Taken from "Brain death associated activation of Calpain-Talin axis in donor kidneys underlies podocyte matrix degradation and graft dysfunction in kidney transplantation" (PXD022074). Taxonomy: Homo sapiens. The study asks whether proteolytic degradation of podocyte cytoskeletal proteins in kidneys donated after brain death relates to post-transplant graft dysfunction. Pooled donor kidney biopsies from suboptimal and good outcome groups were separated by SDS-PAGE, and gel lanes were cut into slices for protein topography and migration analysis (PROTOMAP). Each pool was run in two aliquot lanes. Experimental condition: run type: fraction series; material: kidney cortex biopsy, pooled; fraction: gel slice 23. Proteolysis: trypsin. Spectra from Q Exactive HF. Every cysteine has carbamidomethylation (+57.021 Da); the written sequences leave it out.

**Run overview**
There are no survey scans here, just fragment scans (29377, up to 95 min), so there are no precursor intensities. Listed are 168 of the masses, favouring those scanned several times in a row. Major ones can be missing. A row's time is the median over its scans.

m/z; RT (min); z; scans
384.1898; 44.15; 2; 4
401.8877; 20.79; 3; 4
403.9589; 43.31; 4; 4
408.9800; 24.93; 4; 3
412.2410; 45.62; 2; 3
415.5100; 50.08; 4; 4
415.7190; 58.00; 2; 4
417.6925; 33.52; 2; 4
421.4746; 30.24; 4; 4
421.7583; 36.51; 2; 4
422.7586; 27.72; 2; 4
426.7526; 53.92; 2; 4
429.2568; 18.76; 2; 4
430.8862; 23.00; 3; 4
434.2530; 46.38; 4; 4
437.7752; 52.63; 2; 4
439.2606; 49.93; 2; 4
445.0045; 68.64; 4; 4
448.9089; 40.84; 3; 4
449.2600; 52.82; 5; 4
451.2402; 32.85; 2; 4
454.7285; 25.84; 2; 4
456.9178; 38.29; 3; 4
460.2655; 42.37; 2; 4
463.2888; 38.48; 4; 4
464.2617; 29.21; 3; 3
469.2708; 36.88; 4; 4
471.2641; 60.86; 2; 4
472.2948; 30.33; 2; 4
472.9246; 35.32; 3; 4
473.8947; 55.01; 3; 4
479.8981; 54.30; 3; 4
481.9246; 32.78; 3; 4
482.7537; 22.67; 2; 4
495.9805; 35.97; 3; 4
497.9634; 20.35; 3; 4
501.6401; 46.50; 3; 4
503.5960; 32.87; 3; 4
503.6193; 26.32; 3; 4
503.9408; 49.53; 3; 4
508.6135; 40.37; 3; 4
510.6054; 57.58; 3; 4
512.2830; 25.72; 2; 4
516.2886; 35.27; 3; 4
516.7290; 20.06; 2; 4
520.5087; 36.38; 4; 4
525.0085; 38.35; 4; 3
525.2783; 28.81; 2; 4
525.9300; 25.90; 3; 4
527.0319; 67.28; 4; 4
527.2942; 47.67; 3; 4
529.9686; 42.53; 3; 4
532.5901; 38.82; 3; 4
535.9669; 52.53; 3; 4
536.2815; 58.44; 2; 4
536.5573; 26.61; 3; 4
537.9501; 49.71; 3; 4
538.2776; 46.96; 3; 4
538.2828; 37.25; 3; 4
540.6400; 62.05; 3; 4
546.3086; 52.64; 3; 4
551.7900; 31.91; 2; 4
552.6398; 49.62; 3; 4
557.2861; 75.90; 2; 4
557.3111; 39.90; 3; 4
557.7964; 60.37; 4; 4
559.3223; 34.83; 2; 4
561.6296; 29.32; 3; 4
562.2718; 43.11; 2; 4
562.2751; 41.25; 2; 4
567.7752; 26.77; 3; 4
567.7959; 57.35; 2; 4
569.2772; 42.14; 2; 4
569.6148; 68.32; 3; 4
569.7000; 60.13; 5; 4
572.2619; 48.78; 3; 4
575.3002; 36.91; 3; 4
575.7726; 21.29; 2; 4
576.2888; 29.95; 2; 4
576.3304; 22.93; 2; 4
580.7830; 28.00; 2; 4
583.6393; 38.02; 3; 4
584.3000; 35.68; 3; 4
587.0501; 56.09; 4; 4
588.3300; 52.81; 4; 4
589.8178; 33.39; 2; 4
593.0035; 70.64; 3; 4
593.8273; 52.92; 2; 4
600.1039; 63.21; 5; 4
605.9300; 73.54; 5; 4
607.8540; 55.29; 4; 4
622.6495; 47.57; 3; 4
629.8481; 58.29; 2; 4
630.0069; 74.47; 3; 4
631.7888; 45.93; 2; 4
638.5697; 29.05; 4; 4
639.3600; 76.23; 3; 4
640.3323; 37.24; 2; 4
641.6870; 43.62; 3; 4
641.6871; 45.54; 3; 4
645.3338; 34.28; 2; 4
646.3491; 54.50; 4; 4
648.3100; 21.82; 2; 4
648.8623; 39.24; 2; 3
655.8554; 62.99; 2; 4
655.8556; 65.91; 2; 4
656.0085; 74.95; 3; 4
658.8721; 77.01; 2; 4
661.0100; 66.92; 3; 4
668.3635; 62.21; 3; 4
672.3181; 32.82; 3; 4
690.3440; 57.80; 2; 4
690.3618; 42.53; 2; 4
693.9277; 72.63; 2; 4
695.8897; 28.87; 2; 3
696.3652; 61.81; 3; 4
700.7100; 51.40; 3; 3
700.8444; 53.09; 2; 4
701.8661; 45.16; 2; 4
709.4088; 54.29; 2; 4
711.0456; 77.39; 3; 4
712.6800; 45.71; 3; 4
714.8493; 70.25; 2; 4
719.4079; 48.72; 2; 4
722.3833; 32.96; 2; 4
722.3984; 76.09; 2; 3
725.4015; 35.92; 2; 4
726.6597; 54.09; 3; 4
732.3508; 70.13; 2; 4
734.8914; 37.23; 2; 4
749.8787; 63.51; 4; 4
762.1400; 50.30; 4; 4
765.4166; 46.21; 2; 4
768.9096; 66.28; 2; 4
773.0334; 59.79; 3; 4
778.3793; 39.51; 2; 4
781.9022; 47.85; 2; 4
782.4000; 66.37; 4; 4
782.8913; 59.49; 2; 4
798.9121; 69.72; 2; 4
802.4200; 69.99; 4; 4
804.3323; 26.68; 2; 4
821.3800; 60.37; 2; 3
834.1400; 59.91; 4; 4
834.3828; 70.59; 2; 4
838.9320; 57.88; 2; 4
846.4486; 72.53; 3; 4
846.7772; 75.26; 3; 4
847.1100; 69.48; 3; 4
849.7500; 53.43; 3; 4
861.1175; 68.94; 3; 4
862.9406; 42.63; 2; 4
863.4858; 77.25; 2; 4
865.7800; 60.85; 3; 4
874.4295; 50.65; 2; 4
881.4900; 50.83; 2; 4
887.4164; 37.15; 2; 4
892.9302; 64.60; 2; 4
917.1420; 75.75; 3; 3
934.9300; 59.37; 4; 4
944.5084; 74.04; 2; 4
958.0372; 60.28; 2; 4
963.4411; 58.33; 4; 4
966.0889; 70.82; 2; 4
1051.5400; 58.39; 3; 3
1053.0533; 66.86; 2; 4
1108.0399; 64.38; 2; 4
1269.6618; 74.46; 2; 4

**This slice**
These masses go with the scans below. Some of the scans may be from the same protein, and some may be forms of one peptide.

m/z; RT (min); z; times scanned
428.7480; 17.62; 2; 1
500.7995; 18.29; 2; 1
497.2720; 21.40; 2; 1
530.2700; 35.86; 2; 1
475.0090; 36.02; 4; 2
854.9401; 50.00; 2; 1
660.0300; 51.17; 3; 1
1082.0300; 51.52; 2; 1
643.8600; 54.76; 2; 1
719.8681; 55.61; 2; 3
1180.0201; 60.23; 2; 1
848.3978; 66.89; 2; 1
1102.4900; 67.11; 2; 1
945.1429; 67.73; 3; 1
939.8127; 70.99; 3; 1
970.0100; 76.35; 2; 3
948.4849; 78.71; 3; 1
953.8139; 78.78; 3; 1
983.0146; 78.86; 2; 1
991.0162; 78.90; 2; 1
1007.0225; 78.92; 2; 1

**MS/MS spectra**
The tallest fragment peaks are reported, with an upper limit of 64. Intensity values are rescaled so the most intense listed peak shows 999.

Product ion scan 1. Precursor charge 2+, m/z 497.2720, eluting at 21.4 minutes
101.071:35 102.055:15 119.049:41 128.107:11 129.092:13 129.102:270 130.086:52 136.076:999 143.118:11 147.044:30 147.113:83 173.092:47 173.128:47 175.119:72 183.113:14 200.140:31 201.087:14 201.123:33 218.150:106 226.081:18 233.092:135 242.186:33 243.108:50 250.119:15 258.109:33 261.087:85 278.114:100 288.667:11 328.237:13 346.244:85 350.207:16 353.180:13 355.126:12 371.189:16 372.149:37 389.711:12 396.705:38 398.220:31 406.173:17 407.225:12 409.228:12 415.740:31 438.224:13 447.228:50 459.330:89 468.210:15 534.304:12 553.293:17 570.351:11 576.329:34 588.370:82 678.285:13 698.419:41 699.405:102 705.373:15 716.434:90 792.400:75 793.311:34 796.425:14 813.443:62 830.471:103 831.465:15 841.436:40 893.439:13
Interpretation: YNQELKAK (99%)
From: Mitochondrial pyruvate carrier 2 (MPC2, O95563)
Labelled peaks:
m/z 101.071: imm Q
m/z 102.055: imm E
m/z 129.102: y1-H2O
m/z 130.086: y1-NH3
m/z 136.076: imm Y
m/z 147.113: y1
m/z 200.140: y2-H2O
m/z 201.123: y2-NH3
m/z 218.150: y2
m/z 242.186: LK internal
m/z 243.108: NQ internal
m/z 250.119: a2
m/z 258.109: QE internal
m/z 261.087: b2-NH3
m/z 278.114: b2
m/z 328.237: y3-H2O
m/z 346.244: y3
m/z 350.207: y6-NH3++
m/z 372.149: NQE internal
m/z 406.173: b3
m/z 407.225: y7-NH3++
m/z 415.740: y7++
m/z 459.330: y4
m/z 588.370: y5
m/z 698.419: y6-H2O
m/z 699.405: y6-NH3
m/z 716.434: y6
m/z 813.443: y7-NH3
m/z 830.471: y7

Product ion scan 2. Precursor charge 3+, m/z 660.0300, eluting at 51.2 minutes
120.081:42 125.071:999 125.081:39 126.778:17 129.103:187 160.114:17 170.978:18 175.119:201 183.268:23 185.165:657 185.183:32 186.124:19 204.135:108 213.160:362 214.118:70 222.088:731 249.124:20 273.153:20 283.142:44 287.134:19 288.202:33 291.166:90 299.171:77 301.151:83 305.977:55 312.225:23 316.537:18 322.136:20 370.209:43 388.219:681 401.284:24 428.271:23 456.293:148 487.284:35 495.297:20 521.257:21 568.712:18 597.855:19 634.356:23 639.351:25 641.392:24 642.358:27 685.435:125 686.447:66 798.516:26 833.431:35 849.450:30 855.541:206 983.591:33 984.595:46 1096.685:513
Interpretation: VIVNSLKNM(ox)INTFVPSGK picked at isotope +1 (65%) / VIVNSLKN(deam)M(ox)INTFVPSGK (20%) / VIVN(deam)SLKNM(ox)INTFVPSGK (5%)
The extra dalton could be deamidation or an isotope peak.
From: Acid ceramidase (ASAH1, Q13510)
Labelled peaks (first sequence):
m/z 120.081: imm F
m/z 129.103: y1-H2O
m/z 185.165: a2
m/z 186.124: y2-H2O
m/z 204.135: y2
m/z 213.160: b2
m/z 273.153: y3-H2O
m/z 283.142: VNS-H2O internal
m/z 291.166: y3
m/z 301.151: VNS internal
m/z 312.225: b3
m/z 370.209: y4-H2O
m/z 388.219: y4
m/z 487.284: y5
m/z 495.297: b5-H2O
m/z 634.356: y6
m/z 833.431: y15++
m/z 849.450: y8

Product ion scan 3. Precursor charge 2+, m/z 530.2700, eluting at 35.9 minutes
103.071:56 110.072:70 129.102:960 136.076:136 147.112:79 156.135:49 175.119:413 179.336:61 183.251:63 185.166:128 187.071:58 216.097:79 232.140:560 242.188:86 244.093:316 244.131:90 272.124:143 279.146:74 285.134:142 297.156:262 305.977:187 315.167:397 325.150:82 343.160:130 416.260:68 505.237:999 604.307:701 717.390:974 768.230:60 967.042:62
Interpretation: unidentified

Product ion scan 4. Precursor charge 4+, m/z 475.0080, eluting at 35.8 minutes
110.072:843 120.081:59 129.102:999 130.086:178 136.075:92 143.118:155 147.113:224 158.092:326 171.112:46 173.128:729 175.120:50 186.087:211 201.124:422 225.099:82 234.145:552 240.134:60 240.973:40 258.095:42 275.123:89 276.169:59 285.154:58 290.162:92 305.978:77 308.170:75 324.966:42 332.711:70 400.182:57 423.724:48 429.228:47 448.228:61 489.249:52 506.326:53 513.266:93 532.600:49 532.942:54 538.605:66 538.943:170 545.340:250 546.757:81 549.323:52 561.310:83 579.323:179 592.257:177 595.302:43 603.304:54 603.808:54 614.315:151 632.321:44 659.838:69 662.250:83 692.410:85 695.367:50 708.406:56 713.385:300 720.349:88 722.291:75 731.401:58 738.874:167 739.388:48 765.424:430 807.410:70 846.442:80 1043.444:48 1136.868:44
Interpretation: LGIHSALLDEKKDQDSK (99%)
From: Glutaredoxin-related protein 5, mitochondrial (GLRX5, Q86SX6)
Labelled peaks:
m/z 110.072: imm H
m/z 129.102: y1-H2O
m/z 130.086: y1-NH3
m/z 143.118: a2
m/z 147.113: y1
m/z 171.112: b2
m/z 234.145: y2
m/z 290.162: b6++
m/z 308.170: GIH internal
m/z 489.249: y8++
m/z 538.605: y14+++
m/z 546.757: y9++
m/z 561.310: b6-H2O
m/z 579.323: b6
m/z 592.257: y5
m/z 595.302: y16+++
m/z 603.304: y10++
m/z 603.808: y10++ iso1
m/z 659.838: y11++
m/z 692.410: b7
m/z 695.367: y12++
m/z 720.349: y6
m/z 738.874: y13++
m/z 807.410: y14++

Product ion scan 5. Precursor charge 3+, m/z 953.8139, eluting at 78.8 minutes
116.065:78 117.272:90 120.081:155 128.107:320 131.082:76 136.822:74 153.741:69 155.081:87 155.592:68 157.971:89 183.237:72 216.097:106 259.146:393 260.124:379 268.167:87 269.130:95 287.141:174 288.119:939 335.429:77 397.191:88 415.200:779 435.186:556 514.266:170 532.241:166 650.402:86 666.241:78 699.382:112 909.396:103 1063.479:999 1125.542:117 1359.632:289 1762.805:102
Interpretation: (ac)-IMQVVDEKLPGLLGNFPGPFEEEMK (40%)
From: Acid ceramidase (ASAH1, Q13510), if the peptide is right
Labelled peaks:
m/z 120.081: imm F
m/z 128.107: a1
m/z 155.081: PG internal
m/z 259.146: a2
m/z 268.167: LPG internal
m/z 269.130: b2-H2O
m/z 287.141: b2
m/z 397.191: b3-H2O
m/z 415.200: b3
m/z 514.266: b4
m/z 532.241: y9++
m/z 909.396: y7
m/z 1063.479: y9

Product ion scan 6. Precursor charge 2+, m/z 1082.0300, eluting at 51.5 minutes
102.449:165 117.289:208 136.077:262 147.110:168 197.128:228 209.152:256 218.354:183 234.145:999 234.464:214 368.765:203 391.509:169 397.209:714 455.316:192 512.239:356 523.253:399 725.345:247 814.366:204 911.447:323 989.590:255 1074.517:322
Interpretation: (+26)-LGPNDQYKFYSVNVDYSK (90%)
From: Cytochrome c oxidase subunit NDUFA4 (NDUFA4, O00483)
Labelled peaks:
m/z 136.077: imm Y
m/z 147.110: y1
m/z 197.128: b2
m/z 234.145: y2
m/z 397.209: y3
m/z 512.239: y4
m/z 523.253: b5
m/z 725.345: y6
m/z 814.366: b7
m/z 911.447: y8
m/z 1074.517: y9

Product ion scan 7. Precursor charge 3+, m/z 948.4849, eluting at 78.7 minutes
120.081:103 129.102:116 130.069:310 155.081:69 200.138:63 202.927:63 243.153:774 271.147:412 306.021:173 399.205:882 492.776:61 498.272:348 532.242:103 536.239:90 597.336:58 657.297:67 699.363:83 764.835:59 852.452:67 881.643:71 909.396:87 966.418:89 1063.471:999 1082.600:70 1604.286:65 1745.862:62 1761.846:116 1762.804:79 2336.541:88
Interpretation: (+26)-IMQVVDEKLPGLLGNFPGPFEEEMK (40%)
From: Acid ceramidase (ASAH1, Q13510), if the peptide is right
Labelled peaks:
m/z 120.081: imm F
m/z 129.102: y1-H2O
m/z 155.081: PG internal
m/z 243.153: a2
m/z 271.147: b2
m/z 399.205: b3
m/z 498.272: b4
m/z 532.242: y9++
m/z 536.239: y4
m/z 597.336: b5
m/z 909.396: y7
m/z 966.418: y8
m/z 1063.471: y9
m/z 1082.600: b9
m/z 1761.846: y16

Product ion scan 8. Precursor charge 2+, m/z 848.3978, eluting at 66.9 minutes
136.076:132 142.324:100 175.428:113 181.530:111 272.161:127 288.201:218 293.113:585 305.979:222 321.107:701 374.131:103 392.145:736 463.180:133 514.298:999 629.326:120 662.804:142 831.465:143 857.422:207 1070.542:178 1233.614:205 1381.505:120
Interpretation: (ac)-DYAAYNVLDDPELR (85%)
From: Glutaredoxin-related protein 5, mitochondrial (GLRX5, Q86SX6)
Labelled peaks:
m/z 136.076: imm Y
m/z 288.201: y2
m/z 293.113: a2
m/z 321.107: b2
m/z 374.131: b3-H2O
m/z 392.145: b3
m/z 463.180: b4
m/z 514.298: y4
m/z 629.326: y5
m/z 857.422: y7
m/z 1070.542: y9
m/z 1233.614: y10

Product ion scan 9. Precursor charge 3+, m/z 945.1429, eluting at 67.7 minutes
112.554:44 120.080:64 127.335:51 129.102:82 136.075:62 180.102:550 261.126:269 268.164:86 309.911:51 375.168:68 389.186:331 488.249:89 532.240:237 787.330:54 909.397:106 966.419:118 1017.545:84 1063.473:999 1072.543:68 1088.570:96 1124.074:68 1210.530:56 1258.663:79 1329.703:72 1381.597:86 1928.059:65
Interpretation: IM(ox)QVVDEKLPGLLGNFPGPFEEEMK (90%)
From: Acid ceramidase (ASAH1, Q13510)
Labelled peaks:
m/z 120.080: imm F
m/z 129.102: y1-H2O
m/z 261.126: b2
m/z 268.164: LPG internal
m/z 375.168: M(ox)QV internal
m/z 389.186: b3
m/z 488.249: b4
m/z 532.240: y9++
m/z 909.397: y7
m/z 966.419: y8
m/z 1063.473: y9
m/z 1124.074: y20++
m/z 1210.530: y10
m/z 1381.597: y12

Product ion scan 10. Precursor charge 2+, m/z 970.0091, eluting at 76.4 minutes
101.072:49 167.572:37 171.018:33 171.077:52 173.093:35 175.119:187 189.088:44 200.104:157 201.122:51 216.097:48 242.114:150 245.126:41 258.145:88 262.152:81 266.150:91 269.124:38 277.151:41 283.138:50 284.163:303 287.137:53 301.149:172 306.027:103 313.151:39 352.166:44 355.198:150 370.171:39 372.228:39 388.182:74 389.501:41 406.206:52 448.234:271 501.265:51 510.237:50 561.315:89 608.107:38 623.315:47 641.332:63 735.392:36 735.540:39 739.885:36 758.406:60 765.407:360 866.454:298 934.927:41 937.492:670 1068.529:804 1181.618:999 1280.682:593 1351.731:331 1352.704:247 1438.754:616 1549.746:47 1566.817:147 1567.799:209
Interpretation: LSTAQSAVLMATGFIWSR (99%)
From: Mitochondrial pyruvate carrier 2 (MPC2, O95563)
Labelled peaks:
m/z 101.072: imm Q
m/z 171.077: ST-H2O internal
m/z 173.093: TA internal
m/z 175.119: y1
m/z 189.088: ST internal
m/z 200.104: AQ internal
m/z 201.122: b2
m/z 216.097: QS internal
m/z 245.126: y2-NH3
m/z 258.145: SAV internal
m/z 262.152: y2
m/z 269.124: AQS-H2O internal
m/z 283.138: TAQ-H2O internal
m/z 284.163: b3-H2O
m/z 287.137: AQS internal
m/z 301.149: TAQ internal
m/z 355.198: b4-H2O
m/z 388.182: STAQ internal
m/z 448.234: y3
m/z 501.265: b5
m/z 561.315: y4
m/z 641.332: b7-H2O
m/z 758.406: b8
m/z 765.407: y6
m/z 866.454: y7
m/z 937.492: y8
m/z 1068.529: y9
m/z 1181.618: y10
m/z 1280.682: y11
m/z 1351.731: y12
m/z 1438.754: y13
m/z 1566.817: y14

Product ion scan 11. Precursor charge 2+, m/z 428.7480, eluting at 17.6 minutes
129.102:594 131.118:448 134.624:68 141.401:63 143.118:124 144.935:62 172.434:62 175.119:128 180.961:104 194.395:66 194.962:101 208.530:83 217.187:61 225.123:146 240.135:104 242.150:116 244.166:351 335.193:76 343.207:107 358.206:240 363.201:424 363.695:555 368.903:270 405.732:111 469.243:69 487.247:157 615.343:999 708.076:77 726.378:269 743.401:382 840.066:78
Interpretation: IQKENPK (99%)
From: CDGSH iron-sulfur domain-containing protein 2 (CISD2, Q8N5K1)
Labelled peaks:
m/z 129.102: y1-H2O
m/z 225.123: b2-NH3
m/z 242.150: b2
m/z 244.166: y2
m/z 358.206: y3
m/z 363.201: y6-H2O++
m/z 363.695: y6-NH3++
m/z 469.243: y4-H2O
m/z 487.247: y4
m/z 615.343: y5
m/z 726.378: y6-NH3
m/z 743.401: y6

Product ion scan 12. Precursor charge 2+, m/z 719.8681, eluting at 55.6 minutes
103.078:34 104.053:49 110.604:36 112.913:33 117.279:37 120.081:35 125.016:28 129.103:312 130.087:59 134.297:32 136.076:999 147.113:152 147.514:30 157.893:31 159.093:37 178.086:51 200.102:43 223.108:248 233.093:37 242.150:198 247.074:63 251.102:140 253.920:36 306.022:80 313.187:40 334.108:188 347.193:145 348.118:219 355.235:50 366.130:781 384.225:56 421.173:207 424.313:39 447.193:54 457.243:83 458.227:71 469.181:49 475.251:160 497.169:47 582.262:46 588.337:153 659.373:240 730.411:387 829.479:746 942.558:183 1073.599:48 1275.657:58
Interpretation: YSDMIVAAIQAEK (99%)
From: Histone H1.0 (H1-0, P07305)
Labelled peaks:
m/z 104.053: imm M
m/z 129.103: y1-H2O
m/z 130.087: y1-NH3
m/z 136.076: imm Y
m/z 147.113: y1
m/z 200.102: QA internal
m/z 223.108: a2
m/z 233.093: b2-H2O
m/z 242.150: IQ internal
m/z 247.074: DM internal
m/z 251.102: b2
m/z 313.187: AIQ internal
m/z 334.108: SDM internal
m/z 347.193: y3
m/z 348.118: b3-H2O
m/z 355.235: IVAA internal
m/z 366.130: b3
m/z 384.225: AAIQ internal
m/z 447.193: SDMI internal
m/z 457.243: y4-H2O
m/z 458.227: y4-NH3
m/z 475.251: y4
m/z 497.169: b4
m/z 588.337: y5
m/z 659.373: y6
m/z 730.411: y7
m/z 829.479: y8
m/z 942.558: y9
m/z 1073.599: y10
m/z 1275.657: y12

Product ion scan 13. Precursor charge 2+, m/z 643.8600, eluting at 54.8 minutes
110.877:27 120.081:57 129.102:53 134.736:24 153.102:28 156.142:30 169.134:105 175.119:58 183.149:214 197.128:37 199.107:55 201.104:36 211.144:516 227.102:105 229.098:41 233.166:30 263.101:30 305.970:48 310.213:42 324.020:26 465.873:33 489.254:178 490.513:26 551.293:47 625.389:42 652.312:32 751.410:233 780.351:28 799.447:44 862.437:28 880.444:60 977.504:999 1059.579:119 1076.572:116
Interpretation: LPVPESITGFAR (99%)
From: CDGSH iron-sulfur domain-containing protein 2 (CISD2, Q8N5K1)
Labelled peaks:
m/z 120.081: imm F
m/z 169.134: PV-CO internal
m/z 175.119: y1
m/z 183.149: a2
m/z 197.128: PV internal
m/z 199.107: PE-CO internal
m/z 211.144: b2
m/z 227.102: PE internal
m/z 310.213: b3
m/z 489.254: y9++
m/z 551.293: y5
m/z 751.410: y7
m/z 862.437: y8-H2O
m/z 880.444: y8
m/z 977.504: y9
m/z 1076.572: y10

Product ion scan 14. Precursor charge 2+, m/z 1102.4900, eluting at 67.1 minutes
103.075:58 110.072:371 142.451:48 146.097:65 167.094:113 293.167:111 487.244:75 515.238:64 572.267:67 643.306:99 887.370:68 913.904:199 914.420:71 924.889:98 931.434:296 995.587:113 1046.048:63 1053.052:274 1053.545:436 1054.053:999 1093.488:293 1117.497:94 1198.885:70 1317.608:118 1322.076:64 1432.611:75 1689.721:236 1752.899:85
Interpretation: (+26)-FFGHGAEDSLADQAANEWGR (35%)
From: Serum amyloid A-1 protein (SAA1, P0DJI8), if the peptide is right
Labelled peaks:
m/z 110.072: imm H
m/z 146.097: a1
m/z 293.167: a2
m/z 487.244: a4
m/z 515.238: b4
m/z 572.267: b5
m/z 643.306: b6
m/z 887.370: b8
m/z 913.904: y17++
m/z 914.420: y8-NH3
m/z 931.434: y8
m/z 1093.488: precursor-H2O++
m/z 1117.497: y10
m/z 1317.608: y12
m/z 1689.721: y16

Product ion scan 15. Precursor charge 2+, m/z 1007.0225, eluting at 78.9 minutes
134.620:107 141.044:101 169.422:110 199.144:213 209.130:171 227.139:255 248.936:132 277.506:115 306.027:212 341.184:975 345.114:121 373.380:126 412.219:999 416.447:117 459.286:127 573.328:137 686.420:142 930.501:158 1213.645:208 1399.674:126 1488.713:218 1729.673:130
Interpretation: (ac)-ALNALCDGLIDELNQALK (40%)
From: Enoyl-CoA hydratase, mitochondrial (ECHS1, P30084), if the peptide is right
Labelled peaks:
m/z 199.144: a2
m/z 209.130: b2-H2O
m/z 227.139: b2
m/z 341.184: b3
m/z 412.219: b4
m/z 459.286: y4
m/z 573.328: y5
m/z 686.420: y6
m/z 930.501: y8
m/z 1488.713: y13

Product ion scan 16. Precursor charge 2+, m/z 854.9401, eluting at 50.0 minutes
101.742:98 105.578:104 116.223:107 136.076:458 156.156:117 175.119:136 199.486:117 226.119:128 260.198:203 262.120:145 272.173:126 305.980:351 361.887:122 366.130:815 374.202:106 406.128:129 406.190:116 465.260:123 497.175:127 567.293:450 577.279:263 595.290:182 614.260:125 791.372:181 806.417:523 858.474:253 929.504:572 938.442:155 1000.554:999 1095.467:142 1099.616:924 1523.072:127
Against scan 12, the neutral mass is about 270.14 Da heavier. Recurring here: scan 12's b3 and b4. Moved by the same mass: that scan's y5 to 858.474 (y7 here), y6 to 929.504 (y8 here), y7 to 1000.554 (y9 here), y8 to 1099.616 (y10 here).
Interpretation: YSDMIVAAIQAEKNR (99%)
From: Histone H1.0 (H1-0, P07305)
Labelled peaks:
m/z 136.076: imm Y
m/z 175.119: y1
m/z 366.130: b3
m/z 465.260: y8++
m/z 497.175: b4
m/z 858.474: y7
m/z 929.504: y8
m/z 1000.554: y9
m/z 1099.616: y10

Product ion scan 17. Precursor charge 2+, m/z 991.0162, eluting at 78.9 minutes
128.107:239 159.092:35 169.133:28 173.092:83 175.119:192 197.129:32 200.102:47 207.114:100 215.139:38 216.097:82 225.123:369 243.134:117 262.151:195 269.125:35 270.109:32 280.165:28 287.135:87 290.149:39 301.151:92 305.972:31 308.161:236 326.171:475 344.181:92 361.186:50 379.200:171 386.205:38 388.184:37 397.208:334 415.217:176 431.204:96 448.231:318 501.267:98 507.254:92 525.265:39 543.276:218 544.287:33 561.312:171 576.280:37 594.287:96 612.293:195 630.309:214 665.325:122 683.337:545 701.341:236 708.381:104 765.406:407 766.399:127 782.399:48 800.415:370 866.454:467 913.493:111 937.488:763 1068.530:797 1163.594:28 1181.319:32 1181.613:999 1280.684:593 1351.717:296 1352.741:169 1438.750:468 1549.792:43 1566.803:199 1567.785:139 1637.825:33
Against scan 10, this peptide measures about 42.01 Da heavier. Recurring here: that scan's y7, y8, y9, y10, y11, y12, y13 and y14. Shifted by that mass: scan 10's b2 to 243.134, b5 to 543.276, b8 to 800.415.
Interpretation: (ac)-LSTAQSAVLMATGFIWSR (85%)
From: Mitochondrial pyruvate carrier 2 (MPC2, O95563)
Labelled peaks:
m/z 128.107: a1
m/z 159.092: imm W
m/z 173.092: TA internal
m/z 175.119: y1
m/z 200.102: AQ internal
m/z 215.139: a2
m/z 216.097: QS internal
m/z 225.123: b2-H2O
m/z 243.134: b2
m/z 262.151: y2
m/z 269.125: AQS-H2O internal
m/z 287.135: AQS internal
m/z 301.151: TAQ internal
m/z 326.171: b3-H2O
m/z 344.181: b3
m/z 386.205: QSAV internal
m/z 388.184: STAQ internal
m/z 397.208: b4-H2O
m/z 415.217: b4
m/z 431.204: y3-NH3
m/z 448.231: y3
m/z 525.265: b5-H2O
m/z 543.276: b5
m/z 544.287: y4-NH3
m/z 561.312: y4
m/z 612.293: b6-H2O
m/z 630.309: b6
m/z 683.337: b7-H2O
m/z 701.341: b7
m/z 708.381: y5
m/z 765.406: y6
m/z 782.399: b8-H2O
m/z 800.415: b8
m/z 866.454: y7
m/z 913.493: b9
m/z 937.488: y8
m/z 1068.530: y9
m/z 1163.594: y10-H2O
m/z 1181.613: y10
m/z 1280.684: y11
m/z 1351.717: y12
m/z 1438.750: y13
m/z 1549.792: y14-NH3
m/z 1566.803: y14

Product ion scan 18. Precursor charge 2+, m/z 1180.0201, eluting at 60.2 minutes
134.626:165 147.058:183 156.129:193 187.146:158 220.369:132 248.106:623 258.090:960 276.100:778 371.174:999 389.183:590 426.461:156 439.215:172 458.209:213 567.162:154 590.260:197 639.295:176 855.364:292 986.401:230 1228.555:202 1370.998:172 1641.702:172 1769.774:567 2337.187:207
Interpretation: unassigned

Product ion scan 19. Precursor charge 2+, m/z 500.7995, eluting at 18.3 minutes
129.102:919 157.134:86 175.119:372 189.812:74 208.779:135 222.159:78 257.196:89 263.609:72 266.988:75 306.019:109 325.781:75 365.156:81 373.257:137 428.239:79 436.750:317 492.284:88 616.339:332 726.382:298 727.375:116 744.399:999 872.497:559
Interpretation: KKQQDVVR (99%)
From: SH3 domain-binding glutamic acid-rich-like protein 2 (SH3BGRL2, Q9UJC5)
Labelled peaks:
m/z 175.119: y1
m/z 257.196: b2
m/z 373.257: y3
m/z 428.239: y7-NH3++
m/z 436.750: y7++
m/z 492.284: precursor-NH3++
m/z 616.339: y5
m/z 726.382: y6-H2O
m/z 727.375: y6-NH3
m/z 744.399: y6
m/z 872.497: y7

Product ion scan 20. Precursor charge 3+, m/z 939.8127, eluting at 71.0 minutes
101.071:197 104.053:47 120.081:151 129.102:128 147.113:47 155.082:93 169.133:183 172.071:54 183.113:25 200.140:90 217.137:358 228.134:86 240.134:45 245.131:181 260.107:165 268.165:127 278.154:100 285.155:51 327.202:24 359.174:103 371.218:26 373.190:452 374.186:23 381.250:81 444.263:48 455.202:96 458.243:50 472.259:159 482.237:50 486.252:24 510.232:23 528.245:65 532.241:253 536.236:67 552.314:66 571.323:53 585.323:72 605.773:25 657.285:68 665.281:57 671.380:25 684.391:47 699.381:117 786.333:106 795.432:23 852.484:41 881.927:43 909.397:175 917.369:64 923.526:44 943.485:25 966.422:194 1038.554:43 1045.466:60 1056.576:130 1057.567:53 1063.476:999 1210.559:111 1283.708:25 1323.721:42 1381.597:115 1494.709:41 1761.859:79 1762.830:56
Relative to scan 9, this peptide measures about 15.99 Da lighter. The peaks in common include that scan's y7, y8, y9, y9++ and y12. Shifted by that mass: that scan's b2 to 245.131, b3 to 373.190, b4 to 472.259.
Interpretation: IMQVVDEKLPGLLGNFPGPFEEEMK (99%)
From: Acid ceramidase (ASAH1, Q13510)
Labelled peaks:
m/z 101.071: imm Q
m/z 104.053: imm M
m/z 120.081: imm F
m/z 129.102: y1-H2O
m/z 147.113: y1
m/z 155.082: PG internal
m/z 172.071: GN internal
m/z 200.140: QV-CO internal
m/z 217.137: a2
m/z 228.134: QV internal
m/z 245.131: b2
m/z 260.107: y4-NH3++
m/z 268.165: LPG internal
m/z 278.154: y2
m/z 285.155: LGN internal
m/z 327.202: QVV internal
m/z 359.174: MQV internal
m/z 373.190: b3
m/z 381.250: LPGL internal
m/z 444.263: a4
m/z 455.202: y7++
m/z 458.243: MQVV internal
m/z 472.259: b4
m/z 486.252: DEKL internal
m/z 528.245: PGPFE internal
m/z 532.241: y9++
m/z 536.236: y4
m/z 552.314: PGLLGN internal
m/z 571.323: b5
m/z 605.773: y10++
m/z 657.285: PGPFEE internal
m/z 665.281: y5
m/z 795.432: b15-H2O++
m/z 909.397: y7
m/z 943.485: b8
m/z 966.422: y8
m/z 1038.554: b9-H2O
m/z 1045.466: y9-H2O
m/z 1056.576: b9
m/z 1063.476: y9
m/z 1210.559: y10
m/z 1323.721: b12
m/z 1381.597: y12
m/z 1494.709: y13
m/z 1761.859: y16

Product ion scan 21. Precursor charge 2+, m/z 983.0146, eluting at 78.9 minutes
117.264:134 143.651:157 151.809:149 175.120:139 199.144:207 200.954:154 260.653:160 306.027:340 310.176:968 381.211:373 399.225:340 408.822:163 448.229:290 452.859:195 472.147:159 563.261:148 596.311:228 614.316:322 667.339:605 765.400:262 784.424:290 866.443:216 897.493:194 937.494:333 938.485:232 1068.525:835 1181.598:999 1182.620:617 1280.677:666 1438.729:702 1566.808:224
Against scan 10, the neutral mass is about 26.01 Da heavier. Shared peaks include scan 10's y6, y7, y8, y9, y10, y11, y13 and y14. Shifted by that mass: scan 10's b8 to 784.424.
Interpretation: (+26)-LSTAQSAVLMATGFIWSR (90%)
From: Mitochondrial pyruvate carrier 2 (MPC2, O95563)
Labelled peaks:
m/z 175.120: y1
m/z 199.144: a2
m/z 310.176: b3-H2O
m/z 381.211: b4-H2O
m/z 399.225: b4
m/z 448.229: y3
m/z 596.311: b6-H2O
m/z 614.316: b6
m/z 667.339: b7-H2O
m/z 765.400: y6
m/z 784.424: b8
m/z 866.443: y7
m/z 897.493: b9
m/z 937.494: y8
m/z 1068.525: y9
m/z 1181.598: y10
m/z 1182.620: b12-H2O
m/z 1280.677: y11
m/z 1438.729: y13
m/z 1566.808: y14

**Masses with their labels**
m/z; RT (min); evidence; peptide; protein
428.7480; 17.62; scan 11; IQKENPK; CISD2
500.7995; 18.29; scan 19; KKQQDVVR; SH3BGRL2
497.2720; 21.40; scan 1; YNQELKAK; MPC2
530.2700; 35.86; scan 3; no label; -
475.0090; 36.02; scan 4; LGIHSALLDEKKDQDSK; GLRX5
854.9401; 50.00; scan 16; YSDMIVAAIQAEKNR; H1-0
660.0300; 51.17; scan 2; VIVNSLKNM(ox)INTFVPSGK picked at isotope +1 (uncertain); ASAH1
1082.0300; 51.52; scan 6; (+26)-LGPNDQYKFYSVNVDYSK; NDUFA4
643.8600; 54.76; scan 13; LPVPESITGFAR; CISD2
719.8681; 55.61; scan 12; YSDMIVAAIQAEK; H1-0
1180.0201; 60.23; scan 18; no label; -
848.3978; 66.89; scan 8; (ac)-DYAAYNVLDDPELR; GLRX5
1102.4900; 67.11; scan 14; (+26)-FFGHGAEDSLADQAANEWGR (only a guess); SAA1, if the peptide is right
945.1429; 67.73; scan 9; IM(ox)QVVDEKLPGLLGNFPGPFEEEMK; ASAH1
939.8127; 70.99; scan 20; IMQVVDEKLPGLLGNFPGPFEEEMK; ASAH1
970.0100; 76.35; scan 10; LSTAQSAVLMATGFIWSR; MPC2
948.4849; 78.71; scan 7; (+26)-IMQVVDEKLPGLLGNFPGPFEEEMK (only a guess); ASAH1, if the peptide is right
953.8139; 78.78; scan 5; (ac)-IMQVVDEKLPGLLGNFPGPFEEEMK (only a guess); ASAH1, if the peptide is right
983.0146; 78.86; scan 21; (+26)-LSTAQSAVLMATGFIWSR; MPC2
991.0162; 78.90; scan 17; (ac)-LSTAQSAVLMATGFIWSR; MPC2
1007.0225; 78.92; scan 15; (ac)-ALNALCDGLIDELNQALK (only a guess); ECHS1, if the peptide is right

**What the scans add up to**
- Scans 1, 10, 17 and 21: 2 peptides of Mitochondrial pyruvate carrier 2 (MPC2, O95563). These scans cover residues 67-84 and 117-124 of its 127 residues.
- Scans 2, 9 and 20: 2 peptides of Acid ceramidase (ASAH1, Q13510). These scans cover residues 75-117 of its 395 residues. Scans 5 and 7 may belong here too.
- Scans 4 and 8: 2 peptides of Glutaredoxin-related protein 5, mitochondrial (GLRX5, Q86SX6). These scans cover residues 84-97 and 141-157 of its 157 residues.
- Scans 11 and 13: 2 peptides of CDGSH iron-sulfur domain-containing protein 2 (CISD2, Q8N5K1). These scans cover residues 21-32 and 75-81 of its 135 residues.
- Scans 12 and 16: 2 peptides of Histone H1.0 (H1-0, P07305). These scans cover residues 28-42 of its 194 residues.